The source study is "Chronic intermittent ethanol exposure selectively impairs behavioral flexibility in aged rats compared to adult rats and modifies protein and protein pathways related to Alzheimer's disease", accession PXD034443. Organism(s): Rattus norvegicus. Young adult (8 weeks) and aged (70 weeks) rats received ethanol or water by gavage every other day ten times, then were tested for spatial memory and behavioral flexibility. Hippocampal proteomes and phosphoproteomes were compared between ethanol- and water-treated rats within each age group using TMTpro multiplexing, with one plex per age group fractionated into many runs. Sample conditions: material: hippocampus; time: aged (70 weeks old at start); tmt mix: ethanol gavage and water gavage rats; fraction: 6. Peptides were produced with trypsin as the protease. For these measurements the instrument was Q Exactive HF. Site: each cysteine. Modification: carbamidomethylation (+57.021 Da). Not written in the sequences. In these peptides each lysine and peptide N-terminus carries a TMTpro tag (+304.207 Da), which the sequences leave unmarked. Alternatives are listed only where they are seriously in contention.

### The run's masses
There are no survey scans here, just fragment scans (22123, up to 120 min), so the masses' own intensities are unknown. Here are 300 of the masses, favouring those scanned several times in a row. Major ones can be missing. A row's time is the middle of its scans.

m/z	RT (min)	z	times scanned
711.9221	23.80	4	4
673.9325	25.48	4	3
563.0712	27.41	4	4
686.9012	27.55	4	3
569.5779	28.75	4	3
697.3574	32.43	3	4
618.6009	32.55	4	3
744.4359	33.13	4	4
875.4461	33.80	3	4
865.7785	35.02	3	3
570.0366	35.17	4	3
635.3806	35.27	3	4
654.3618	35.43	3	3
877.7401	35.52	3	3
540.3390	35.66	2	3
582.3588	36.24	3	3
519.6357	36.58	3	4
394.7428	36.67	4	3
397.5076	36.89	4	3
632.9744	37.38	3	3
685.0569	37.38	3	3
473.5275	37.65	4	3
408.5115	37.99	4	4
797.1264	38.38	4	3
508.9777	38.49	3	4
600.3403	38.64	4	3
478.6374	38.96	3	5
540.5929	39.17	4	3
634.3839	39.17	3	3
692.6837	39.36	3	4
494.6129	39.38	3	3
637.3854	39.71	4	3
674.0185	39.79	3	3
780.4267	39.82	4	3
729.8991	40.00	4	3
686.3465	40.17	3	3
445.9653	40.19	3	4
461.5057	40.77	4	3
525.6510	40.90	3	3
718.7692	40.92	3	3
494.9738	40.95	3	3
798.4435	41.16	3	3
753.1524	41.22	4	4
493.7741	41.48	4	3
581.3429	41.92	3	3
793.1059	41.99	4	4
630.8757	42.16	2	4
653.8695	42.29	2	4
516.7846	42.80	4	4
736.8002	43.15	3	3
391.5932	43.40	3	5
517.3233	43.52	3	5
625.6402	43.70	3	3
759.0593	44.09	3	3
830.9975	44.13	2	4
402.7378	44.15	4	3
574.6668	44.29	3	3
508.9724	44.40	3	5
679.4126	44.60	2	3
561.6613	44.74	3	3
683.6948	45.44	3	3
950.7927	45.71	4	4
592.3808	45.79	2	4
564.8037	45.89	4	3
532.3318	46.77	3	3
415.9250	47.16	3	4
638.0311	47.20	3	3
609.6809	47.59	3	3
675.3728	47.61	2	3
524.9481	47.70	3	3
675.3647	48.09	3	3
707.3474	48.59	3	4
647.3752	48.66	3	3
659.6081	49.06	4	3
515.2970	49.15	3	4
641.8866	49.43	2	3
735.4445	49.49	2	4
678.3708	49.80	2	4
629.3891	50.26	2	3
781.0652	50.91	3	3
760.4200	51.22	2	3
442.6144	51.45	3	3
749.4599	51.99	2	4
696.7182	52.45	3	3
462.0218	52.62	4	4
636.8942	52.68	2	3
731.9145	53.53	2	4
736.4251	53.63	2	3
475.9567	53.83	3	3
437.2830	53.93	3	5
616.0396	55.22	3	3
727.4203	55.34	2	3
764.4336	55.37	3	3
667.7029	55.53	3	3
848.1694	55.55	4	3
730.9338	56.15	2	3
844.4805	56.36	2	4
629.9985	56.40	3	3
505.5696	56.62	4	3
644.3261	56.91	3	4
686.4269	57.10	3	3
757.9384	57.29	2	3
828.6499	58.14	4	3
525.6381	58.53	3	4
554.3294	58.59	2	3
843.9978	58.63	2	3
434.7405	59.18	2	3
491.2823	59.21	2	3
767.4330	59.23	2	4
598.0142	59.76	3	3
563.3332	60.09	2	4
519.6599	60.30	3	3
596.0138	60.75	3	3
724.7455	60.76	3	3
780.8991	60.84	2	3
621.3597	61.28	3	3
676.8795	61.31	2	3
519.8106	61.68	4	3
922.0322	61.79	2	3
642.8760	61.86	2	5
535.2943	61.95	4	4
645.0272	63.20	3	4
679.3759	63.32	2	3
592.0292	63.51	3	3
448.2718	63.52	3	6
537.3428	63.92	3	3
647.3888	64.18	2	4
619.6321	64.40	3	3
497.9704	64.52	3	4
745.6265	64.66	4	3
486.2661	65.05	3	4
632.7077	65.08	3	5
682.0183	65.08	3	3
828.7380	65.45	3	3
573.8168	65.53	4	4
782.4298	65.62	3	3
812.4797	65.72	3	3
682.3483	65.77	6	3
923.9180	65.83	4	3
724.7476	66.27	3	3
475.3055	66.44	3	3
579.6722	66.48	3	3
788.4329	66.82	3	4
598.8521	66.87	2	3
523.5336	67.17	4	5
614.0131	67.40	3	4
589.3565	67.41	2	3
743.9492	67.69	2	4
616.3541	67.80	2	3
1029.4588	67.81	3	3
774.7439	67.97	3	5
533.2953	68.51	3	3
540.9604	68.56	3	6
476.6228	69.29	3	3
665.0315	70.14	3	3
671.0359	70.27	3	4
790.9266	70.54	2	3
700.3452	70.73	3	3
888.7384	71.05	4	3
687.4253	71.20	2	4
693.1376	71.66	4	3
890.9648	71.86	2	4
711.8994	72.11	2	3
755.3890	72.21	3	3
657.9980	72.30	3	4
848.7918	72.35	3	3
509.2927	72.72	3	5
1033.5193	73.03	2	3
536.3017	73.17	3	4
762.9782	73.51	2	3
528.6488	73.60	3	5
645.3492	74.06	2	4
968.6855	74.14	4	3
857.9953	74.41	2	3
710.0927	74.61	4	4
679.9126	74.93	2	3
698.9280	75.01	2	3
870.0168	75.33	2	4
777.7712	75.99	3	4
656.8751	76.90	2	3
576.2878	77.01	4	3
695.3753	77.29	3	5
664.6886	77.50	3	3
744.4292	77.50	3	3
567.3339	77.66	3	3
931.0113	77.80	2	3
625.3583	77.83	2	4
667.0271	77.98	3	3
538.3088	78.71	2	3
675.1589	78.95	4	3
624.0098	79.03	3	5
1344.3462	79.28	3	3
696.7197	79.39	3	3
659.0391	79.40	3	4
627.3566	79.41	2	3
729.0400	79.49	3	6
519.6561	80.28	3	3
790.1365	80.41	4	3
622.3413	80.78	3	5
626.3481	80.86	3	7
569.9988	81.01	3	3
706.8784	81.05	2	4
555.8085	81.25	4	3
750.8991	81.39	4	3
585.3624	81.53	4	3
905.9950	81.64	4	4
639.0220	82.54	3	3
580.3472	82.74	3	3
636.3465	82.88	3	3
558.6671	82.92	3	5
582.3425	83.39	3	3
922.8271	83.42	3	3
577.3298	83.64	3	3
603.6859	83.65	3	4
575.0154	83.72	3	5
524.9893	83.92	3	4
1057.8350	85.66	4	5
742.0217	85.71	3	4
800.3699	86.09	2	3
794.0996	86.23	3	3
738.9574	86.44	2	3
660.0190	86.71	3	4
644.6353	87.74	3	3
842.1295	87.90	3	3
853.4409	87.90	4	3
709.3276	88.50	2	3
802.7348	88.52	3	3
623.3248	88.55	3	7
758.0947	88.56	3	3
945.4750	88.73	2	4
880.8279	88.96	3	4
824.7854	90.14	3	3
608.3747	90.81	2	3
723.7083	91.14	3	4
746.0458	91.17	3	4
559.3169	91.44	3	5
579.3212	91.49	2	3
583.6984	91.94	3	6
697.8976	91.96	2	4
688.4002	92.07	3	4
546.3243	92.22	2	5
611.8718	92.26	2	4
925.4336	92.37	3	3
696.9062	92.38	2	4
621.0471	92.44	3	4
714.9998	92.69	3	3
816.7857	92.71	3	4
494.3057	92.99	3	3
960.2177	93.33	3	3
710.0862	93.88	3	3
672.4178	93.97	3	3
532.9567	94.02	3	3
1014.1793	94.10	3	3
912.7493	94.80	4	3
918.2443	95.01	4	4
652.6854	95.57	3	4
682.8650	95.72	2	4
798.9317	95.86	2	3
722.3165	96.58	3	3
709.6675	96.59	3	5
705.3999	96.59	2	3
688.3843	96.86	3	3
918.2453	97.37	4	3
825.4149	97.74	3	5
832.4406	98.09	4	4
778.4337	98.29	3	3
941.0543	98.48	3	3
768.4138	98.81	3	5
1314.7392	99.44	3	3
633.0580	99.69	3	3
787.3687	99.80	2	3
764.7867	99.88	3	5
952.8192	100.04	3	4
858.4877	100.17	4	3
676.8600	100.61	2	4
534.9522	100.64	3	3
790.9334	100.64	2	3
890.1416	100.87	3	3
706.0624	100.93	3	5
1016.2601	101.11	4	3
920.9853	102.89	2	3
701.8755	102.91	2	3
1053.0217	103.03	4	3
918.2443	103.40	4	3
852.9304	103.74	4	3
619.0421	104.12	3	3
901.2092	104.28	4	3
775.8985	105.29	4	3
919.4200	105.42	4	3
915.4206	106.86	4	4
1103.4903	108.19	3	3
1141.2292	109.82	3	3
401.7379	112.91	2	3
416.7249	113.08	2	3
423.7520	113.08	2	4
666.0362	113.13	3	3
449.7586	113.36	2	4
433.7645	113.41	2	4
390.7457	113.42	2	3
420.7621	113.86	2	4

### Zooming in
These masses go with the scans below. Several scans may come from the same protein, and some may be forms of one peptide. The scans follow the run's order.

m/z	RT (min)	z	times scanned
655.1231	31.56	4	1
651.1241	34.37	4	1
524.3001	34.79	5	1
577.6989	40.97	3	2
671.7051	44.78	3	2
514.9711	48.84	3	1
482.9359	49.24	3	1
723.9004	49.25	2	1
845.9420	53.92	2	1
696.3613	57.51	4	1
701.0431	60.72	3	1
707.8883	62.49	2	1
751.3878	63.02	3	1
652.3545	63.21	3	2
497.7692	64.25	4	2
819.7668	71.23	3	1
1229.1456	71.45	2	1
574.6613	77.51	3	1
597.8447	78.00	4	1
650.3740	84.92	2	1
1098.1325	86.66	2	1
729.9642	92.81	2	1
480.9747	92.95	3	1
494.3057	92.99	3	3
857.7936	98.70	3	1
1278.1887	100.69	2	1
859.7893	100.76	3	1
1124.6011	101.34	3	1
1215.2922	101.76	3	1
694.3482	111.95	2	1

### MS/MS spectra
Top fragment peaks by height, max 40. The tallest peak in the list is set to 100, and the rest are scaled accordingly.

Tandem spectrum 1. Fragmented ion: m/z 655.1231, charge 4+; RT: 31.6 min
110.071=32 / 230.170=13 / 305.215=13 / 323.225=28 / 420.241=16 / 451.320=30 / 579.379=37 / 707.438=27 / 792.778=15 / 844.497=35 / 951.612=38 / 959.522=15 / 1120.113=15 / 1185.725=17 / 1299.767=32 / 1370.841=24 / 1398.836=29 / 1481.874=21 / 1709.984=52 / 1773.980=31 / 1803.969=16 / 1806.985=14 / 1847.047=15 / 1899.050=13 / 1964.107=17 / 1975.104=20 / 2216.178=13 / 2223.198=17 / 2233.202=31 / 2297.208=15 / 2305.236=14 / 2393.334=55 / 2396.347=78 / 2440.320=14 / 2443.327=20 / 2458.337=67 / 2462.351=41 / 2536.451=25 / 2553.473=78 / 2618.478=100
Proposed peptides:
  DVKPHNVM(ox)IDHQQK | 0.99
Labelled peaks: 451.320 y1, 579.379 y2, 707.438 y3, 844.497 y4, 959.522 y5, 420.241 b1, 951.612 b3, 1185.725 b5, 1299.767 b6, 1398.836 b7, 1773.980 b10, 1481.874 b8-CH4SO, 1709.984 b10-CH4SO, 1847.047 b11-CH4SO, 1975.104 b12-CH4SO, 1370.841 a7, 110.071 immonium H, 305.215 whole tag

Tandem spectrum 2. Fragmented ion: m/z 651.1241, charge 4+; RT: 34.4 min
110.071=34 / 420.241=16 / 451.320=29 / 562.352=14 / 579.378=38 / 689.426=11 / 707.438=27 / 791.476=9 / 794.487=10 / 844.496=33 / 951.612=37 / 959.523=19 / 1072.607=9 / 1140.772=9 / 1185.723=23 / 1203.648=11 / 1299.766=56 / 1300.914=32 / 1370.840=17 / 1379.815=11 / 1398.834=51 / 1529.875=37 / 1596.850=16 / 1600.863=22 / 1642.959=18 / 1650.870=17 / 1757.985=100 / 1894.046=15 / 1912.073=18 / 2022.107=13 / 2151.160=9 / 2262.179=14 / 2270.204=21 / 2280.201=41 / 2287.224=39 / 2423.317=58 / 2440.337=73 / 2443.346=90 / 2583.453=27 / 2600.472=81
Compared with scan 1, the neutral mass is about 16.00 Da lighter. Shared peaks include scan 1's b5, b6, b7, y1, y2, y3, y4 and y5. Moved by the same mass: scan 1's b10 to 1757.985.
Proposed peptides:
  DVKPHNVMIDHQQK | 0.99
Labelled peaks: 451.320 y1, 579.378 y2, 707.438 y3, 844.496 y4, 959.523 y5, 1072.607 y6, 1203.648 y7, 1650.870 y11, 420.241 b1, 951.612 b3, 1185.723 b5, 1299.766 b6, 1398.834 b7, 1529.875 b8, 1642.959 b9, 1757.985 b10, 2151.160 b13, 562.352 y2-NH3, 689.426 y3-H2O, 1370.840 a7, 110.071 immonium H

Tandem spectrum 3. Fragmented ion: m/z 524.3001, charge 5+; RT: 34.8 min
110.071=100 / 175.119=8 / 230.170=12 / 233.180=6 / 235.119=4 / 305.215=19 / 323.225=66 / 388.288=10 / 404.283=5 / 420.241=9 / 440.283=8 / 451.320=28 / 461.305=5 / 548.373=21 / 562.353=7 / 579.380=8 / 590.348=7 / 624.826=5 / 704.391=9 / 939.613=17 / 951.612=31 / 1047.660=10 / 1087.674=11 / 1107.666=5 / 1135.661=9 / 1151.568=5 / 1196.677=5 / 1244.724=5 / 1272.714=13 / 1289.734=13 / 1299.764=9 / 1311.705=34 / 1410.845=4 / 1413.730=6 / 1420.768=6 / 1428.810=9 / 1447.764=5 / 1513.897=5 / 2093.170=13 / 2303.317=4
The same neutral mass as scan 1, in a different charge state, but 3 min later. Recurring here: that scan's b1, b3, b6, y1 and y2.
Proposed peptides:
  DVKPHNVM(ox)IDHQQK | 0.90
Labelled peaks: 451.320 y1, 579.380 y2, 420.241 b1, 951.612 b3, 1299.764 b6, 562.353 y2-NH3, 110.071 immonium H, 305.215 whole tag

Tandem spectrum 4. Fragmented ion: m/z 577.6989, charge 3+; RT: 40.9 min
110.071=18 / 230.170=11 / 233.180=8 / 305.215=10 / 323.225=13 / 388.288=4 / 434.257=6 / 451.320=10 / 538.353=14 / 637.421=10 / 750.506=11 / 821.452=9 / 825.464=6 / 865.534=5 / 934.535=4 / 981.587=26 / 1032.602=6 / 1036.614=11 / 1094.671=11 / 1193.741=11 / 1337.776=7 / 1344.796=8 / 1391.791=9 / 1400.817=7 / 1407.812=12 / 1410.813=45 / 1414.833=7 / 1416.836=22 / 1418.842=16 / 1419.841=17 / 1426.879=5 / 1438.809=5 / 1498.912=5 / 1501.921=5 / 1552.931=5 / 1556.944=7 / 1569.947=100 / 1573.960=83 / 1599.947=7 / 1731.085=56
Proposed peptides:
  EKDIVSK | 0.99
Labelled peaks: 451.320 y1, 538.353 y2, 637.421 y3, 750.506 y4, 865.534 y5, 434.257 b1, 981.587 b3, 1094.671 b4, 1193.741 b5, 1731.085 p, 305.215 whole tag

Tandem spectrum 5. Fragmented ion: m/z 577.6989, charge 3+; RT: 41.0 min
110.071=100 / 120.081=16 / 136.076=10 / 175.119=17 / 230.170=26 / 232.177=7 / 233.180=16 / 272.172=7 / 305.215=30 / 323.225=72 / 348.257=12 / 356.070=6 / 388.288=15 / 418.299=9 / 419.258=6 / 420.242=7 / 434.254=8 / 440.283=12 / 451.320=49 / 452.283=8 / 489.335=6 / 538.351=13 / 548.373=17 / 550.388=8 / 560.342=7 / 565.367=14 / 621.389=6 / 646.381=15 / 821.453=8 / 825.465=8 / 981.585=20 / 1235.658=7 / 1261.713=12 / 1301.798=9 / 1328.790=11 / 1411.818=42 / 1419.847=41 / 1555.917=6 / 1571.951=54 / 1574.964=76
Same precursor as scan 4 and at about the same time. Shared peaks include that scan's b1, b3, y1 and y2.
Proposed peptides:
  EKDIVSK | 0.90
Labelled peaks: 451.320 y1, 538.351 y2, 434.254 b1, 981.585 b3, 305.215 whole tag

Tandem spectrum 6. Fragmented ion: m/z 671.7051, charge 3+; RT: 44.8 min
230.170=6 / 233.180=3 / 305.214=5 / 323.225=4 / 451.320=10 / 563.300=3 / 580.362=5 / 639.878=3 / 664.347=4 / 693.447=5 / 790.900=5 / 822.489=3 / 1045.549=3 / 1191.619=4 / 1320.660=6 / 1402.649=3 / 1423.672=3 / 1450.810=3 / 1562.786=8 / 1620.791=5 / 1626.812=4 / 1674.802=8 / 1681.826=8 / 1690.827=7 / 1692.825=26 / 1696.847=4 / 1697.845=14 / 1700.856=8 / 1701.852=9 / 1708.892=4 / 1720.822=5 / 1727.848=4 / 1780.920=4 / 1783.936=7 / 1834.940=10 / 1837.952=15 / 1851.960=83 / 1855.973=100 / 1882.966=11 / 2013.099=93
Proposed peptides:
  EETLREEELEK | 0.90
Labelled peaks: 451.320 y1, 580.362 y2, 693.447 y3, 822.489 y4, 1450.810 y9, 563.300 b2, 664.347 b3, 1191.619 b7, 1320.660 b8, 1562.786 b10, 1045.549 b6-NH3, 2013.099 p, 305.214 whole tag

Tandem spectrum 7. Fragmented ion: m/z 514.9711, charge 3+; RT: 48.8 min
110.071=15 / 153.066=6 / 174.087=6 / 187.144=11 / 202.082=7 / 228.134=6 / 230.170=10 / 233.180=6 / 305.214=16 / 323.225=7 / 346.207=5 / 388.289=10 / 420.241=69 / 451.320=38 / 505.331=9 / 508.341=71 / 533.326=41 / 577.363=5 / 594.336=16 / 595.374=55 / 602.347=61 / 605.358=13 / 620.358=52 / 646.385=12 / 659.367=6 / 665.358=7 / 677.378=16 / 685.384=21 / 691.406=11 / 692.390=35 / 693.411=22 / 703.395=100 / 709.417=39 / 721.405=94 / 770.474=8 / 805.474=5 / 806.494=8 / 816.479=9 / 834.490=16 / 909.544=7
Proposed peptides:
  DISTLNSGK | 0.99
Labelled peaks: 451.320 y1, 508.341 y2, 595.374 y3, 709.417 y4, 420.241 b1, 533.326 b2, 620.358 b3, 721.405 b4, 834.490 b5, 577.363 y3-H2O, 691.406 y4-H2O, 692.390 y4-NH3, 346.207 y4-H2O^2+, 805.474 y5-NH3, 602.347 b3-H2O, 703.395 b4-H2O, 816.479 b5-H2O, 505.331 a2, 693.411 a4, 806.494 a5, 174.087 int. NS-CO, 202.082 int. NS, 228.134 int. LN, 305.214 whole tag

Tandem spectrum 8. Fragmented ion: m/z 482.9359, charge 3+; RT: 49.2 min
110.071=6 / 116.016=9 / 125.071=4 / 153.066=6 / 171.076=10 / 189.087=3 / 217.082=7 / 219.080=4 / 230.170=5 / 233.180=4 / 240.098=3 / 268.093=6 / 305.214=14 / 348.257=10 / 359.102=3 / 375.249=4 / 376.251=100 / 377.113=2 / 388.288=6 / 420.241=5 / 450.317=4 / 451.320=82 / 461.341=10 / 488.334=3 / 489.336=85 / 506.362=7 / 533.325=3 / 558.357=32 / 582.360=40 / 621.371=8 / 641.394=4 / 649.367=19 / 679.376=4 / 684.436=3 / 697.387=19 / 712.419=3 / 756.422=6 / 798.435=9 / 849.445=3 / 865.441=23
Proposed peptides:
  ALCTDMK | 0.99
Labelled peaks: 451.320 y1, 582.360 y2, 697.387 y3, 798.435 y4, 376.251 b1, 489.336 b2, 649.367 b3, 865.441 b5, 679.376 y3-H2O, 348.257 a1, 461.341 a2, 621.371 a3, 189.087 int. TD-CO, 217.082 int. TD, 359.102 int. CTD-H2O, 377.113 int. CTD, 305.214 whole tag

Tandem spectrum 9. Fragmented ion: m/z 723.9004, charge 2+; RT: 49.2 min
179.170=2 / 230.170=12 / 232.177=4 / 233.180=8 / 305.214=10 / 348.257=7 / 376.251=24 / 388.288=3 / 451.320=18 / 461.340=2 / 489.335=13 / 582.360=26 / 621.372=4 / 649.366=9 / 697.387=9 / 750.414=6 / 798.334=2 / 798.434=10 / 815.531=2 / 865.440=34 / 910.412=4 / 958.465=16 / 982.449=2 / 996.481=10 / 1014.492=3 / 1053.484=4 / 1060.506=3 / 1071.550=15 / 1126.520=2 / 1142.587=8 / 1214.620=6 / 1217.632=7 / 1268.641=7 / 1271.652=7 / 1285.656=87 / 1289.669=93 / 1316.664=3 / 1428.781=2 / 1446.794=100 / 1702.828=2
Same neutral mass as scan 8, at another charge and at about the same time. The peaks in common include that scan's b1, b2, b3, b5, y1, y2, y3 and y4.
Proposed peptides:
  ALCTDMK | 0.99
Labelled peaks: 451.320 y1, 582.360 y2, 697.387 y3, 798.434 y4, 958.465 y5, 1071.550 y6, 376.251 b1, 489.335 b2, 649.366 b3, 750.414 b4, 865.440 b5, 996.481 b6, 348.257 a1, 461.340 a2, 621.372 a3, 1446.794 p, 305.214 whole tag

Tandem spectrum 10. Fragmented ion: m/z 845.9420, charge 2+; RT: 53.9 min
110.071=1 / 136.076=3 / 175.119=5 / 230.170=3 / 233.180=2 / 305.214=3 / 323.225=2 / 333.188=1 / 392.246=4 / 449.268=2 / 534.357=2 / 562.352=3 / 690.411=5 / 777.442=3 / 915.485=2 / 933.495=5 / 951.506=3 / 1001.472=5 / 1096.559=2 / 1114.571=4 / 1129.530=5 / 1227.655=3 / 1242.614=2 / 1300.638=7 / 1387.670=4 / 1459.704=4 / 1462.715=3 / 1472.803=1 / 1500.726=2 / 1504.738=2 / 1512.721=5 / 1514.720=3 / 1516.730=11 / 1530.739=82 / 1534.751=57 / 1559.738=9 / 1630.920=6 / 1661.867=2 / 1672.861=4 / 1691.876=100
Proposed peptides:
  SGLQSSSYLMSAR | 0.90
Labelled peaks: 175.119 y1, 333.188 y3, 1001.472 y9, 1129.530 y10, 1242.614 y11, 392.246 b1, 449.268 b2, 562.352 b3, 690.411 b4, 777.442 b5, 951.506 b7, 1114.571 b8, 1227.655 b9, 933.495 b7-H2O, 1096.559 b8-H2O, 534.357 a3, 136.076 immonium Y, 305.214 whole tag

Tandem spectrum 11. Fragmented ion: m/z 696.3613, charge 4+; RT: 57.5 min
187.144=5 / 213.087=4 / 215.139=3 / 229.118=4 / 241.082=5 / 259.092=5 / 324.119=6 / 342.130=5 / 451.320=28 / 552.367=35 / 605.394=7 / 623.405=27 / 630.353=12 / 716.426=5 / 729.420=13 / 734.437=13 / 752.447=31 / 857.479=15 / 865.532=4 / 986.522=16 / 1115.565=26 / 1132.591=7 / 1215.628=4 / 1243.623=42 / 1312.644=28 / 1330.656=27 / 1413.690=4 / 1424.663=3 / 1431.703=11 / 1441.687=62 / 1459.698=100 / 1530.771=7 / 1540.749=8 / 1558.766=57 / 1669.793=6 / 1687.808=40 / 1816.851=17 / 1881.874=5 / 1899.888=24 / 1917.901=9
Proposed peptides:
  TSHVQEEQSEVEETIEATK | 0.99
Labelled peaks: 451.320 y1, 552.367 y2, 623.405 y3, 752.447 y4, 865.532 y5, 630.353 b3, 729.420 b4, 857.479 b5, 986.522 b6, 1115.565 b7, 1243.623 b8, 1330.656 b9, 1459.698 b10, 1558.766 b11, 1687.808 b12, 1816.851 b13, 1917.901 b14, 605.394 y3-H2O, 734.437 y4-H2O, 1312.644 b9-H2O, 1441.687 b10-H2O, 1540.749 b11-H2O, 1669.793 b12-H2O, 1899.888 b14-H2O, 1215.628 a8, 1431.703 a10, 1530.771 a11, 187.144 int. TI-CO, 215.139 int. TI, 229.118 int. EV, 241.082 int. EE-H2O, 259.092 int. EE

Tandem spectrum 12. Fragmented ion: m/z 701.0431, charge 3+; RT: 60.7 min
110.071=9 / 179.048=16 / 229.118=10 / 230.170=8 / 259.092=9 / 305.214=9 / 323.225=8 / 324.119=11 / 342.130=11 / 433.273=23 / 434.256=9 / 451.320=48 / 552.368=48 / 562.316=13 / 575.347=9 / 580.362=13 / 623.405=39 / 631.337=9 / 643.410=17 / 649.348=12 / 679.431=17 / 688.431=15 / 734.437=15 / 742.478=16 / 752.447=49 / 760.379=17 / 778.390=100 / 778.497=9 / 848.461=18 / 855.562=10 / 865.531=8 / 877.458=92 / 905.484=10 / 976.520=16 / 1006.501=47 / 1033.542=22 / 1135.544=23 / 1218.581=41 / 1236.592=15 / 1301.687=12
Against scan 11, this peptide measures about 681.31 Da lighter. Recurring here: scan 11's y1, y2, y3, y4 and y5. Shifted by that mass: scan 11's b7 to 434.256 (b1 here), b8 to 562.316 (b2 here), b9 to 649.348 (b3 here), b10 to 778.390 (b4 here), b11 to 877.458 (b5 here).
Proposed peptides:
  EQSEVEETIEATK | 0.99
Labelled peaks: 451.320 y1, 552.368 y2, 623.405 y3, 752.447 y4, 865.531 y5, 433.273 y5^2+, 434.256 b1, 562.316 b2, 649.348 b3, 778.390 b4, 877.458 b5, 1006.501 b6, 1135.544 b7, 1236.592 b8, 734.437 y4-H2O, 631.337 b3-H2O, 760.379 b4-H2O, 1218.581 b8-H2O, 229.118 int. EV, 259.092 int. EE, 305.214 whole tag

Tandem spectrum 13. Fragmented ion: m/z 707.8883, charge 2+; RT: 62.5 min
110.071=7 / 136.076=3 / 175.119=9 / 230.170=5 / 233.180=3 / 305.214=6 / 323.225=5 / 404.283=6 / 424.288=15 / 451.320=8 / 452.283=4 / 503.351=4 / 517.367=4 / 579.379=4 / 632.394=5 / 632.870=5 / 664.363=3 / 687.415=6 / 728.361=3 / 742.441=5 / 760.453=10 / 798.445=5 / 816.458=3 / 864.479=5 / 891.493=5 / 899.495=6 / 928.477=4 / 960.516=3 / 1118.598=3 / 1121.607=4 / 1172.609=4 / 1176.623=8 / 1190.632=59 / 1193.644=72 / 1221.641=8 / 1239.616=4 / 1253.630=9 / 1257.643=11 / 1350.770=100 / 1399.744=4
Proposed peptides:
  FM(ox)ELSLAQR | 0.90
Labelled peaks: 175.119 y1, 687.415 y6, 816.458 y7, 452.283 b1, 728.361 b3, 928.477 b5, 798.445 y7-H2O, 899.495 y8-CH4SO, 664.363 b3-CH4SO, 864.479 b5-CH4SO, 424.288 a1, 305.214 whole tag

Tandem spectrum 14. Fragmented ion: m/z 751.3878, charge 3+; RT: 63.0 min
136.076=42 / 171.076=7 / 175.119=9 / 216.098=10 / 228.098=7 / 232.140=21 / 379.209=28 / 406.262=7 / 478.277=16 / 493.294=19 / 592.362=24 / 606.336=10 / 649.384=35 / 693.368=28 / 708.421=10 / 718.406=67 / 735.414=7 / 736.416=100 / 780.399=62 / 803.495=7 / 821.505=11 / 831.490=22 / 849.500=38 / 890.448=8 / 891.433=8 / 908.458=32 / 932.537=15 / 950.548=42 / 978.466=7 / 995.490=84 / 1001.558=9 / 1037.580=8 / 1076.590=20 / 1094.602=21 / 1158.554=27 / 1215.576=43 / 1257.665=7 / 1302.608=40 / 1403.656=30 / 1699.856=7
Proposed peptides:
  TSVGSITSGYSQSSQVFGR | 0.99
Labelled peaks: 175.119 y1, 232.140 y2, 379.209 y3, 478.277 y4, 606.336 y5, 693.368 y6, 780.399 y7, 908.458 y8, 995.490 y9, 1158.554 y10, 1215.576 y11, 1302.608 y12, 1403.656 y13, 406.262 b1, 493.294 b2, 592.362 b3, 649.384 b4, 736.416 b5, 849.500 b6, 950.548 b7, 1037.580 b8, 1094.602 b9, 1257.665 b10, 890.448 y8-H2O, 891.433 y8-NH3, 978.466 y9-NH3, 718.406 b5-H2O, 831.490 b6-H2O, 932.537 b7-H2O, 1076.590 b9-H2O, 708.421 a5, 821.505 a6, 216.098 int. SQ, 136.076 immonium Y

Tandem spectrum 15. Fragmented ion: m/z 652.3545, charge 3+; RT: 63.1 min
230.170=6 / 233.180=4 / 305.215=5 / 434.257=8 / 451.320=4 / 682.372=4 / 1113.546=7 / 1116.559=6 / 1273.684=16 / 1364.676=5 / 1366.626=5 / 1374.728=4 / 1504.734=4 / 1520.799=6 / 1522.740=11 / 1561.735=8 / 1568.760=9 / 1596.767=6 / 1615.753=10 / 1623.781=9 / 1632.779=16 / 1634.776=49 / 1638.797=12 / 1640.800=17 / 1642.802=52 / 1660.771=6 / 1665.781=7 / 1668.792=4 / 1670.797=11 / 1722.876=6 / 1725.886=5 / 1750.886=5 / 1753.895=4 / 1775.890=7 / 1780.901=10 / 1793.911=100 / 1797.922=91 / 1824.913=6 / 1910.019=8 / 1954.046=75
Proposed peptides: no confident match

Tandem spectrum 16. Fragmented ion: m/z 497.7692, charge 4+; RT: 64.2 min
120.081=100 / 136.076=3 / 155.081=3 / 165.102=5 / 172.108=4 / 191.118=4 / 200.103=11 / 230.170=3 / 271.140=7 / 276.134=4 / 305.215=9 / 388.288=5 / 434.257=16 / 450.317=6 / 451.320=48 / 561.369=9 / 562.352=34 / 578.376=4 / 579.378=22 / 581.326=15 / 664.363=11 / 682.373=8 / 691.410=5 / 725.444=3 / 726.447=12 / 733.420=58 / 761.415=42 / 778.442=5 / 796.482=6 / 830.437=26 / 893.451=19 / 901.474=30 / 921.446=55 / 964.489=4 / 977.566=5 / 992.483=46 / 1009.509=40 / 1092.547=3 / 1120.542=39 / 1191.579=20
Proposed peptides:
  EFT(-h2o)PCAQAAFQK | 0.40
Labelled peaks: 451.320 y1, 579.378 y2, 726.447 y3, 434.257 b1, 581.326 b2, 664.363 b3, 761.415 b4, 921.446 b5, 992.483 b6, 1120.542 b7, 1191.579 b8, 561.369 y2-H2O, 562.352 y2-NH3, 733.420 a4, 893.451 a5, 964.489 a6, 1092.547 a7, 172.108 int. AQ-CO, 200.103 int. AQ, 271.140 int. AQA, 276.134 int. FQ, 120.081 immonium F, 305.215 whole tag

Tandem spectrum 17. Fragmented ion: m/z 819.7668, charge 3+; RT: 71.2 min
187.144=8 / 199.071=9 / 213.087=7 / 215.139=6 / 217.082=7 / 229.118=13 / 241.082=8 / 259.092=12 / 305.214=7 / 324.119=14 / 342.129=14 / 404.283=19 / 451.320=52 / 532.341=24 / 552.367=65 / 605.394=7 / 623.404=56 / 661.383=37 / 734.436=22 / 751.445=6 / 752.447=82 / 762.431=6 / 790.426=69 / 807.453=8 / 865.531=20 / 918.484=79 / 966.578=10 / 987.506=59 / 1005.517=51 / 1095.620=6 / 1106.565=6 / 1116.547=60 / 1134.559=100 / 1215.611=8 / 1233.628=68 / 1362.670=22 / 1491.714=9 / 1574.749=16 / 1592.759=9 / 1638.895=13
Against scan 11, this peptide measures about 325.14 Da lighter. Shared peaks include scan 11's y1, y2, y3, y4 and y5. Shifted by that mass: that scan's b4 to 404.283 (b1 here), b5 to 532.341 (b2 here), b6 to 661.383 (b3 here), b7 to 790.426 (b4 here), b8 to 918.484 (b5 here).
Proposed peptides:
  VQEEQSEVEETIEATK | 0.99
Labelled peaks: 451.320 y1, 552.367 y2, 623.404 y3, 752.447 y4, 865.531 y5, 966.578 y6, 1095.620 y7, 404.283 b1, 532.341 b2, 661.383 b3, 790.426 b4, 918.484 b5, 1005.517 b6, 1134.559 b7, 1233.628 b8, 1362.670 b9, 1491.714 b10, 1592.759 b11, 605.394 y3-H2O, 734.436 y4-H2O, 987.506 b6-H2O, 1116.547 b7-H2O, 1215.611 b8-H2O, 1574.749 b11-H2O, 762.431 a4, 1106.565 a7, 187.144 int. TI-CO, 199.071 int. SE-H2O, 215.139 int. TI, 217.082 int. SE, 229.118 int. EV, 241.082 int. EE-H2O, 259.092 int. EE, 305.214 whole tag

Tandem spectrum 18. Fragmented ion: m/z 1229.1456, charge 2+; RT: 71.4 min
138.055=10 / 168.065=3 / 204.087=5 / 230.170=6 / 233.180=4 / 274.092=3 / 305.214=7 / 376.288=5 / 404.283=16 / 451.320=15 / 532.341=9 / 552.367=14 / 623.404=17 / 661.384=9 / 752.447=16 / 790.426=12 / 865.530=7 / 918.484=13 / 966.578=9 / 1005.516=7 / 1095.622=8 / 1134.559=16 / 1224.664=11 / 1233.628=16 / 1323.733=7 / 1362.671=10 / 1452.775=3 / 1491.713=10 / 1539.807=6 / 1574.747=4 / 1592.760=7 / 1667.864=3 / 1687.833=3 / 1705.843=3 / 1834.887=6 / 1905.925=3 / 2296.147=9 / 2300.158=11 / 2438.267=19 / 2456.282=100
The same neutral mass as scan 17, at another charge and at about the same time. Recurring here: scan 17's b11, y1, y2, y3, y4, y5, y6 and y7.
Proposed peptides:
  VQEEQSEVEETIEATK | 0.99
Labelled peaks: 451.320 y1, 552.367 y2, 623.404 y3, 752.447 y4, 865.530 y5, 966.578 y6, 1095.622 y7, 1224.664 y8, 1323.733 y9, 1452.775 y10, 1539.807 y11, 1667.864 y12, 404.283 b1, 532.341 b2, 661.384 b3, 790.426 b4, 918.484 b5, 1005.516 b6, 1134.559 b7, 1233.628 b8, 1362.671 b9, 1491.713 b10, 1592.760 b11, 1705.843 b12, 1834.887 b13, 1905.925 b14, 1574.747 b11-H2O, 1687.833 b12-H2O, 376.288 a1, 305.214 whole tag

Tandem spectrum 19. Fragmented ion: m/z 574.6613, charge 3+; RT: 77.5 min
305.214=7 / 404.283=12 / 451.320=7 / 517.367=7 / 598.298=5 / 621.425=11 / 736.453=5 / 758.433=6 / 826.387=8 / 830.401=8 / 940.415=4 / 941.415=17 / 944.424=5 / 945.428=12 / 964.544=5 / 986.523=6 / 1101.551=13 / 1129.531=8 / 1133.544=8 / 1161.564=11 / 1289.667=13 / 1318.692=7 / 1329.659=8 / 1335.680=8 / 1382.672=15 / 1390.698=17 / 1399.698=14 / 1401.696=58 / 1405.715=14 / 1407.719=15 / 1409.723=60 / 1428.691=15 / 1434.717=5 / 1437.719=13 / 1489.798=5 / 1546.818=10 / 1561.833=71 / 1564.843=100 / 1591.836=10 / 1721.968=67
Proposed peptides:
  VINAFDDGLK with a sodium ion in place of a proton (+21.982 Da) (unlocalised) | 0.40
Labelled peaks: 451.320 y1, 621.425 y3, 736.453 y4, 1318.692 y9, 404.283 b1, 517.367 b2, 986.523 b6, 1101.551 b7, 1721.968 p, 305.214 whole tag

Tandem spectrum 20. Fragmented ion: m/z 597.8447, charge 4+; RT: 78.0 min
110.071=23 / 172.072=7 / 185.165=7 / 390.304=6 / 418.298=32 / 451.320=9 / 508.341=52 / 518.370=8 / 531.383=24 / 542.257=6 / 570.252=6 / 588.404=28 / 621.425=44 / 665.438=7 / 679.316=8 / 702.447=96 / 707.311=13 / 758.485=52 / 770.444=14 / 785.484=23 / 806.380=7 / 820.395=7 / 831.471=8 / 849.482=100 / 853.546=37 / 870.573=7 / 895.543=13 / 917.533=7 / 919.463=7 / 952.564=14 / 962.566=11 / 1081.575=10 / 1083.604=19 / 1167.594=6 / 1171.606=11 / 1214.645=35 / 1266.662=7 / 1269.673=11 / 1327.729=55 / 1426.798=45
Proposed peptides:
  LLGNM(ox)IVIMMGHHLGK | 0.99
Labelled peaks: 451.320 y1, 508.341 y2, 621.425 y3, 758.485 y4, 895.543 y5, 952.564 y6, 1083.604 y7, 1214.645 y8, 1327.729 y9, 1426.798 y10, 770.444 y11^2+, 418.298 b1, 531.383 b2, 588.404 b3, 702.447 b4, 849.482 b5, 962.566 b6, 785.484 b5-CH4SO, 831.471 b5-H2O, 390.304 a1, 172.072 int. GN, 110.071 immonium H

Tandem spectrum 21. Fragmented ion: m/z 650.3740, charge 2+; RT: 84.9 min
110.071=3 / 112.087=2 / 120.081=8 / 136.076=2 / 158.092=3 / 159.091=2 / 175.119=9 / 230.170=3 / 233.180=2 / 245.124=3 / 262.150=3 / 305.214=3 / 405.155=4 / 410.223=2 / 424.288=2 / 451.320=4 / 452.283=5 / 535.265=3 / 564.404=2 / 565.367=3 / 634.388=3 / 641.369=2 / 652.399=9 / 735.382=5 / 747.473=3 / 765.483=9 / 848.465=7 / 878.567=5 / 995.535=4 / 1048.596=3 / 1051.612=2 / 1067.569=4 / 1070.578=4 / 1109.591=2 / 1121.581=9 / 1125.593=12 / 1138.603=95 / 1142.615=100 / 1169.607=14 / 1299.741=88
Proposed peptides:
  FLSILCSR | 0.99
Labelled peaks: 175.119 y1, 262.150 y2, 535.265 y4, 735.382 y6, 848.465 y7, 452.283 b1, 565.367 b2, 652.399 b3, 765.483 b4, 878.567 b5, 158.092 y1-NH3, 245.124 y2-NH3, 405.155 y3-NH3, 634.388 b3-H2O, 747.473 b4-H2O, 424.288 a1, 641.369 p-H2O^2+, 1299.741 p, 112.087 immonium R-NH3, 120.081 immonium F, 305.214 whole tag

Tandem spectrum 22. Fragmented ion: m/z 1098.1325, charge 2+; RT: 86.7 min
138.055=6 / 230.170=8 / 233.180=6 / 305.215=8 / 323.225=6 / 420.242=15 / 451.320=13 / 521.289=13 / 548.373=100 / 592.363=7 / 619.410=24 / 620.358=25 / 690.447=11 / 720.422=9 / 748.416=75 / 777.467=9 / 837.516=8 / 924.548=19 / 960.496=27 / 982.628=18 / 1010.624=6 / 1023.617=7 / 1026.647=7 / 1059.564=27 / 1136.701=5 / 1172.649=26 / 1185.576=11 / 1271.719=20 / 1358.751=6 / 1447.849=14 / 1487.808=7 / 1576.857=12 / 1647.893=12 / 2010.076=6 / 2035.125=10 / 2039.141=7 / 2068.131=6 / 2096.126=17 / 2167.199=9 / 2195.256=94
Proposed peptides:
  DTVQPDVLVSFAAPK | 0.99
Labelled peaks: 451.320 y1, 548.373 y2, 619.410 y3, 690.447 y4, 837.516 y5, 924.548 y6, 1023.617 y7, 1136.701 y8, 1447.849 y11, 420.242 b1, 521.289 b2, 620.358 b3, 748.416 b4, 960.496 b6, 1059.564 b7, 1172.649 b8, 1271.719 b9, 1358.751 b10, 1576.857 b12, 1647.893 b13, 1487.808 b11-H2O, 592.363 a3, 720.422 a4, 2195.256 p, 305.215 whole tag

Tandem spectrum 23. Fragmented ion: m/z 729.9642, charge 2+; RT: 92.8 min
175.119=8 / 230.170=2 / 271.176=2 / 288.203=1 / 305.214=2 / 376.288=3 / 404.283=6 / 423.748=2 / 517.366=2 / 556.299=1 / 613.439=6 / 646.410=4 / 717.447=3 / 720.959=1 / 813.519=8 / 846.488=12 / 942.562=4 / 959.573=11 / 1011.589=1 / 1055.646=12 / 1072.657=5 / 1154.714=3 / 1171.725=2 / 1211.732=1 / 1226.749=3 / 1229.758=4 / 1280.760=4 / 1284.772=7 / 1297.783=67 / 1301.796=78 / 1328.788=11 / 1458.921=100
Proposed peptides:
  VLEAELLVLR | 0.99
Labelled peaks: 175.119 y1, 288.203 y2, 613.439 y5, 813.519 y7, 942.562 y8, 1055.646 y9, 404.283 b1, 517.366 b2, 646.410 b3, 717.447 b4, 846.488 b5, 959.573 b6, 1072.657 b7, 1171.725 b8, 271.176 y2-NH3, 376.288 a1, 720.959 p-H2O^2+, 1458.921 p, 305.214 whole tag

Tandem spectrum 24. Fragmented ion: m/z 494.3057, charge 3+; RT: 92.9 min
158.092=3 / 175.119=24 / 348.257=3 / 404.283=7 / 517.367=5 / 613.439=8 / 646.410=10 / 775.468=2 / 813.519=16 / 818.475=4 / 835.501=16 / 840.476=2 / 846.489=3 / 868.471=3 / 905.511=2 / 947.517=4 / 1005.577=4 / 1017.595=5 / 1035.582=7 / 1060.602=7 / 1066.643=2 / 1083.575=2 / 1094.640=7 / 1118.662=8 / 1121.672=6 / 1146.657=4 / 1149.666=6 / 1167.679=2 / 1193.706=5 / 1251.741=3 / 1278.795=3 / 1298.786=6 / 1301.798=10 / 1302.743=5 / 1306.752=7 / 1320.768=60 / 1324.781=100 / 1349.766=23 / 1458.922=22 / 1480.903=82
Against scan 23, the neutral mass is about 21.98 Da heavier. The peaks in common include that scan's b1, b2, b3, y1 and y5. Shifted by that mass: scan 23's b5 to 868.471, b7 to 1094.640, b8 to 1193.706, y7 to 835.501.
Proposed peptides:
  VLEAELLVLR plus a sodium ion in place of a proton (+21.982 Da), site not determined | 0.90
Labelled peaks: 175.119 y1, 613.439 y5, 835.501 y7, 404.283 b1, 517.367 b2, 646.410 b3, 868.471 b5, 1094.640 b7, 1193.706 b8, 158.092 y1-NH3, 818.475 y7-NH3, 947.517 y8-NH3, 1060.602 y9-NH3, 840.476 a5, 1066.643 a7, 1480.903 p

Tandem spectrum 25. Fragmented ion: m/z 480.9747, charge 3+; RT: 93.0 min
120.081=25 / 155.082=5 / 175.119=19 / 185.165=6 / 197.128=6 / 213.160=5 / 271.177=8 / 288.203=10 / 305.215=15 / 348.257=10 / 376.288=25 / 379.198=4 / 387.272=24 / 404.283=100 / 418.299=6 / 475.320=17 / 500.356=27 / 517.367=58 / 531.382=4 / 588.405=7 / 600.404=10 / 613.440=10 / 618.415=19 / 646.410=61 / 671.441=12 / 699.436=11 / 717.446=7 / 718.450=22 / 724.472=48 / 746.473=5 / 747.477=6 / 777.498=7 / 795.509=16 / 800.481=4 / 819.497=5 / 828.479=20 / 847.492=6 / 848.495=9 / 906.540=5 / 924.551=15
Compared with scan 23, this peptide measures about 18.01 Da lighter. Shared peaks include scan 23's b1, b2, b3, b4, y1, y2 and y5. Shifted by that mass: scan 23's b5 to 828.479, y7 to 795.509, y8 to 924.551.
Proposed peptides:
  VLEAE(-h2o)LLVLR | 0.90
Labelled peaks: 175.119 y1, 288.203 y2, 387.272 y3, 500.356 y4, 613.440 y5, 724.472 y6, 795.509 y7, 924.551 y8, 404.283 b1, 517.367 b2, 646.410 b3, 717.446 b4, 828.479 b5, 271.177 y2-NH3, 777.498 y7-H2O, 906.540 y8-H2O, 699.436 b4-H2O, 376.288 a1, 618.415 a3, 800.481 a5, 185.165 int. LV-CO, 213.160 int. LV, 305.215 whole tag

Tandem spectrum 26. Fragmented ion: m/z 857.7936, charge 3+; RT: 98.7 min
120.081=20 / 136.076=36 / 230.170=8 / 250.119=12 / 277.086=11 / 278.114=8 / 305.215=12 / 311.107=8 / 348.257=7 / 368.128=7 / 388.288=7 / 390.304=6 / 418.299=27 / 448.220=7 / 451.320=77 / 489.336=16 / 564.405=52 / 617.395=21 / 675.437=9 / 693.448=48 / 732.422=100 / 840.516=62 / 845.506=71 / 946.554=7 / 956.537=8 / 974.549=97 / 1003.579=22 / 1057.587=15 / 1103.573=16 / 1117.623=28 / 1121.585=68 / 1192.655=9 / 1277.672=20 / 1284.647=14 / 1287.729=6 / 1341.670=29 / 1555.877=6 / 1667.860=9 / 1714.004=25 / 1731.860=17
Proposed peptides:
  IAQDLEM(ox)YGINYFEIK | 0.99
Labelled peaks: 451.320 y1, 564.405 y2, 693.448 y3, 840.516 y4, 1003.579 y5, 1117.623 y6, 1287.729 y8, 418.299 b1, 489.336 b2, 617.395 b3, 732.422 b4, 845.506 b5, 974.549 b6, 1121.585 b7, 1284.647 b8, 1341.670 b9, 1731.860 b12, 675.437 y3-H2O, 956.537 b6-H2O, 1057.587 b7-CH4SO, 1103.573 b7-H2O, 1277.672 b9-CH4SO, 1667.860 b12-CH4SO, 390.304 a1, 946.554 a6, 250.119 int. NY-CO, 277.086 int. EM(ox), 278.114 int. NY, 311.107 int. M(ox)Y, 368.128 int. M(ox)YG, 448.220 int. YGIN, 120.081 immonium F, 136.076 immonium Y, 305.215 whole tag

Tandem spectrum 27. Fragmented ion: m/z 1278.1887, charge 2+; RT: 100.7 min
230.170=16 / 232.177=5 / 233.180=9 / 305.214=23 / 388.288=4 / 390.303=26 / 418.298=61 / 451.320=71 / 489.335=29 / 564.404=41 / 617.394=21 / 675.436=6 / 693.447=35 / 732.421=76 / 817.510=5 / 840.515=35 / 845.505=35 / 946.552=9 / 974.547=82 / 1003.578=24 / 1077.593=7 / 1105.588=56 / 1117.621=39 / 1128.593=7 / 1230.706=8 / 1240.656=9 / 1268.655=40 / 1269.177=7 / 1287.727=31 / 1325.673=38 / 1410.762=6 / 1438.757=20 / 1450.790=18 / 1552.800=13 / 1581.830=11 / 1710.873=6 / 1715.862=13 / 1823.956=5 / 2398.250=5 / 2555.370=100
Against scan 26, this peptide measures about 16.00 Da lighter. Recurring here: that scan's b6, y1, y2, y3, y4, y5, y6 and y8. Moved by the same mass: that scan's b7 to 1105.588, b8 to 1268.655, b9 to 1325.673, b12 to 1715.862.
Proposed peptides:
  IAQDLEMYGINYFEIK | 0.99
Labelled peaks: 451.320 y1, 564.404 y2, 693.447 y3, 840.515 y4, 1003.578 y5, 1117.621 y6, 1230.706 y7, 1287.727 y8, 1450.790 y9, 1581.830 y10, 1710.873 y11, 1823.956 y12, 418.298 b1, 489.335 b2, 617.394 b3, 732.421 b4, 845.505 b5, 974.547 b6, 1105.588 b7, 1268.655 b8, 1325.673 b9, 1438.757 b10, 1552.800 b11, 1715.862 b12, 675.436 y3-H2O, 390.303 a1, 817.510 a5, 946.552 a6, 1077.593 a7, 1240.656 a8, 1410.762 a10, 1269.177 p-H2O^2+, 2555.370 p, 305.214 whole tag

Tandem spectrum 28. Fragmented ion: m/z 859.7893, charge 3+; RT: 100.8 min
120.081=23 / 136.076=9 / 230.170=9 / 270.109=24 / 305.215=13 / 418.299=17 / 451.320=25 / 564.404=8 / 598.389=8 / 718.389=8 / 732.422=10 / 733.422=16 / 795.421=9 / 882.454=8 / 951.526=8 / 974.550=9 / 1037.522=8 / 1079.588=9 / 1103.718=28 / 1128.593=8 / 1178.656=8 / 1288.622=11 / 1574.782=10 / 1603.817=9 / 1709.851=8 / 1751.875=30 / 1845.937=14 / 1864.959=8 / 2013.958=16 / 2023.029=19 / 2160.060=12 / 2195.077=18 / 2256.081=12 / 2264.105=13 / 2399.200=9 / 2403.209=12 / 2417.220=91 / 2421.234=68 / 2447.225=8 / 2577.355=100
Proposed peptides:
  IAQDLEMYGINYFEIK, carrying a sodium ion in place of a proton (+21.982 Da) at an undetermined site | 0.40
Labelled peaks: 451.320 y1, 564.404 y2, 1603.817 y10, 1845.937 y12, 2160.060 y15, 418.299 b1, 732.422 b4, 974.550 b6, 2013.958 b14, 2577.355 p, 120.081 immonium F, 136.076 immonium Y, 305.215 whole tag

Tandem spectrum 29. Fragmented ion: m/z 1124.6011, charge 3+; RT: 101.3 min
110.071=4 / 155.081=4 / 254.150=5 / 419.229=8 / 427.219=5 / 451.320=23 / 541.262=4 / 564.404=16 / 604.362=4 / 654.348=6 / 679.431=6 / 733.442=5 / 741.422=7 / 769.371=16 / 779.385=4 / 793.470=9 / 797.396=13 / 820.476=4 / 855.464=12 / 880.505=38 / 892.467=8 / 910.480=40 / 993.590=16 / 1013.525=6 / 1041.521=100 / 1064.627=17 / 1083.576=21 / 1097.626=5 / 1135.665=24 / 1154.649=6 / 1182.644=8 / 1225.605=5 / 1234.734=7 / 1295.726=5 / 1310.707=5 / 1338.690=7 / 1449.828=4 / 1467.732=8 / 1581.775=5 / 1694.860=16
Proposed peptides:
  SSSSGSLMPSLENLDLSQVAAISNDLK | 0.99
Labelled peaks: 451.320 y1, 564.404 y2, 679.431 y3, 793.470 y4, 880.505 y5, 993.590 y6, 1064.627 y7, 1135.665 y8, 1234.734 y9, 1449.828 y11, 797.396 b6, 910.480 b7, 1041.521 b8, 1225.605 b10, 1338.690 b11, 1467.732 b12, 1581.775 b13, 1694.860 b14, 779.385 b6-H2O, 892.467 b7-H2O, 1013.525 a8, 427.219 int. PSLE, 541.262 int. PSLEN, 654.348 int. PSLENL

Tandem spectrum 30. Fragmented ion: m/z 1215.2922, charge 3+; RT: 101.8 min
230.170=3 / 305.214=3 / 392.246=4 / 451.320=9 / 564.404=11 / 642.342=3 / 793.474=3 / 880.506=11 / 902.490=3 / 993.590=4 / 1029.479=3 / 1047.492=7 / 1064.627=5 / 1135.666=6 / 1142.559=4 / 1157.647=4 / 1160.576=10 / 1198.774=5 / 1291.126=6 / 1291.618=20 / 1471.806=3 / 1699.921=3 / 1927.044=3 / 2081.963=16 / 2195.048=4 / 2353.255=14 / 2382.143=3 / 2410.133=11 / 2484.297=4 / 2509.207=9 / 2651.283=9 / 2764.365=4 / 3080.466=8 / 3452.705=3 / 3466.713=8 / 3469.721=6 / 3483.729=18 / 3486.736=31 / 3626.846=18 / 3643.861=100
Compared with scan 29, this peptide measures about 272.07 Da heavier. Shared peaks include scan 29's y1, y2, y4, y5, y6, y7 and y8.
Proposed peptides:
  SYSSSSGSLMPSLENLDLSQVAAISNDLK plus a sodium ion in place of a proton (+21.982 Da), site not determined | 0.90
Labelled peaks: 451.320 y1, 564.404 y2, 793.474 y4, 880.506 y5, 993.590 y6, 1064.627 y7, 1135.666 y8, 1699.921 y13, 1927.044 y15, 2353.255 y19, 2484.297 y20, 392.246 b1, 642.342 b3, 1047.492 b8, 1160.576 b9, 1291.618 b10, 2081.963 b17, 2195.048 b18, 2410.133 b20, 2509.207 b21, 2651.283 b23, 2764.365 b24, 3080.466 b27, 1029.479 b8-H2O, 1142.559 b9-H2O, 2382.143 a20, 3643.861 p, 305.214 whole tag

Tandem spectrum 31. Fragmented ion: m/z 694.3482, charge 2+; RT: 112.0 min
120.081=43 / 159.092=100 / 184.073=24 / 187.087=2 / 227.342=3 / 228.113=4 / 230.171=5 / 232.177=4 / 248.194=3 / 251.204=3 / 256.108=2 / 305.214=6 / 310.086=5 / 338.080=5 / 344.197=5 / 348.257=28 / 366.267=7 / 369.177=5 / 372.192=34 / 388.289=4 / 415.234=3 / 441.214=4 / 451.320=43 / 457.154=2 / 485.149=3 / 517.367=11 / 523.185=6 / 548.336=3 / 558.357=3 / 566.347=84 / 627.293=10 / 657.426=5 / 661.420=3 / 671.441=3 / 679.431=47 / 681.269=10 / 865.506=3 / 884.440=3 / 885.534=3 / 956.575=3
Proposed peptides: none found

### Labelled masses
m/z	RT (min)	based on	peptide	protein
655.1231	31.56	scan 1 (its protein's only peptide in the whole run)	DVKPHNVM(ox)IDHQQK	Csnk2a2 (rests on one peptide)
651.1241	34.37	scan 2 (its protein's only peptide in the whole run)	DVKPHNVMIDHQQK	Csnk2a2 (rests on one peptide)
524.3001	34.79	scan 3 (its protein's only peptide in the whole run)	DVKPHNVM(ox)IDHQQK	Csnk2a2 (rests on one peptide)
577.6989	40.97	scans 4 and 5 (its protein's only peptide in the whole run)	EKDIVSK	Traf3ip1 (rests on one peptide)
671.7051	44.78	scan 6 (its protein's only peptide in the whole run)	EETLREEELEK	Mrps25 (rests on one peptide)
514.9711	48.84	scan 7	DISTLNSGK	Rpn1
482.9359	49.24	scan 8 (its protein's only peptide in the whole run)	ALCTDMK	Agap2 (rests on one peptide)
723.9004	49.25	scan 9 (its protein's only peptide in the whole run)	ALCTDMK	Agap2 (rests on one peptide)
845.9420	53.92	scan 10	SGLQSSSYLMSAR	Nefl
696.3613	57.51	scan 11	TSHVQEEQSEVEETIEATK	Nefl
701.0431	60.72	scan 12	EQSEVEETIEATK	Nefl
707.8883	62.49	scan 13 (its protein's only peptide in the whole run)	FM(ox)ELSLAQR	Vbp1 (rests on one peptide)
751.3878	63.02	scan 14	TSVGSITSGYSQSSQVFGR	Nefl
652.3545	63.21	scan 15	unknown	-
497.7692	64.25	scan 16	EFT(-h2o)PCAQAAFQK (only a guess)	Hbb (or a close relative), if the peptide is right
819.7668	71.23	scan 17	VQEEQSEVEETIEATK	Nefl
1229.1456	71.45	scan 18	VQEEQSEVEETIEATK	Nefl
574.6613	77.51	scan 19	VINAFDDGLK + a sodium ion in place of a proton (+21.982 Da) (site open) (only a guess)	Hbb (or a close relative), if the peptide is right
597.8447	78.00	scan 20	LLGNM(ox)IVIMMGHHLGK	a variant or close relative of Hbb
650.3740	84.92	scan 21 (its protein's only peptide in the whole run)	FLSILCSR	Anxa4 (rests on one peptide)
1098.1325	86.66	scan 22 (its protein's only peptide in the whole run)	DTVQPDVLVSFAAPK	Yjefn3 (rests on one peptide)
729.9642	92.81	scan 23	VLEAELLVLR	Nefl
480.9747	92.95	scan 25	VLEAE(-h2o)LLVLR	Nefl
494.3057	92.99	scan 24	VLEAELLVLR + a sodium ion in place of a proton (+21.982 Da) (site open)	Nefl
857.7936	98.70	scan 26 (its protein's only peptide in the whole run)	IAQDLEM(ox)YGINYFEIK	Ezr (rests on one peptide)
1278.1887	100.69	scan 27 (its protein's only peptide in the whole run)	IAQDLEMYGINYFEIK	Ezr (rests on one peptide)
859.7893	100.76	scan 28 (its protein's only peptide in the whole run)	IAQDLEMYGINYFEIK, carrying a sodium ion in place of a proton (+21.982 Da) at an undetermined site (only a guess)	Ezr, if the peptide is right (rests on one peptide)
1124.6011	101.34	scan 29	SSSSGSLMPSLENLDLSQVAAISNDLK	Nefl
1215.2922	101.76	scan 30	SYSSSSGSLMPSLENLDLSQVAAISNDLK with a sodium ion in place of a proton (+21.982 Da) (unlocalised)	Nefl
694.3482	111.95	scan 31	unknown	-

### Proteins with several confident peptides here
- Scans 10, 11, 12, 14, 17, 18, 23, 24, 25, 29 and 30: 8 peptides of Neurofilament light polypeptide (Nefl, P19527). These scans cover residues 56-84, 117-126, 404-422, 426-438 and 445-463 of its 542 residues.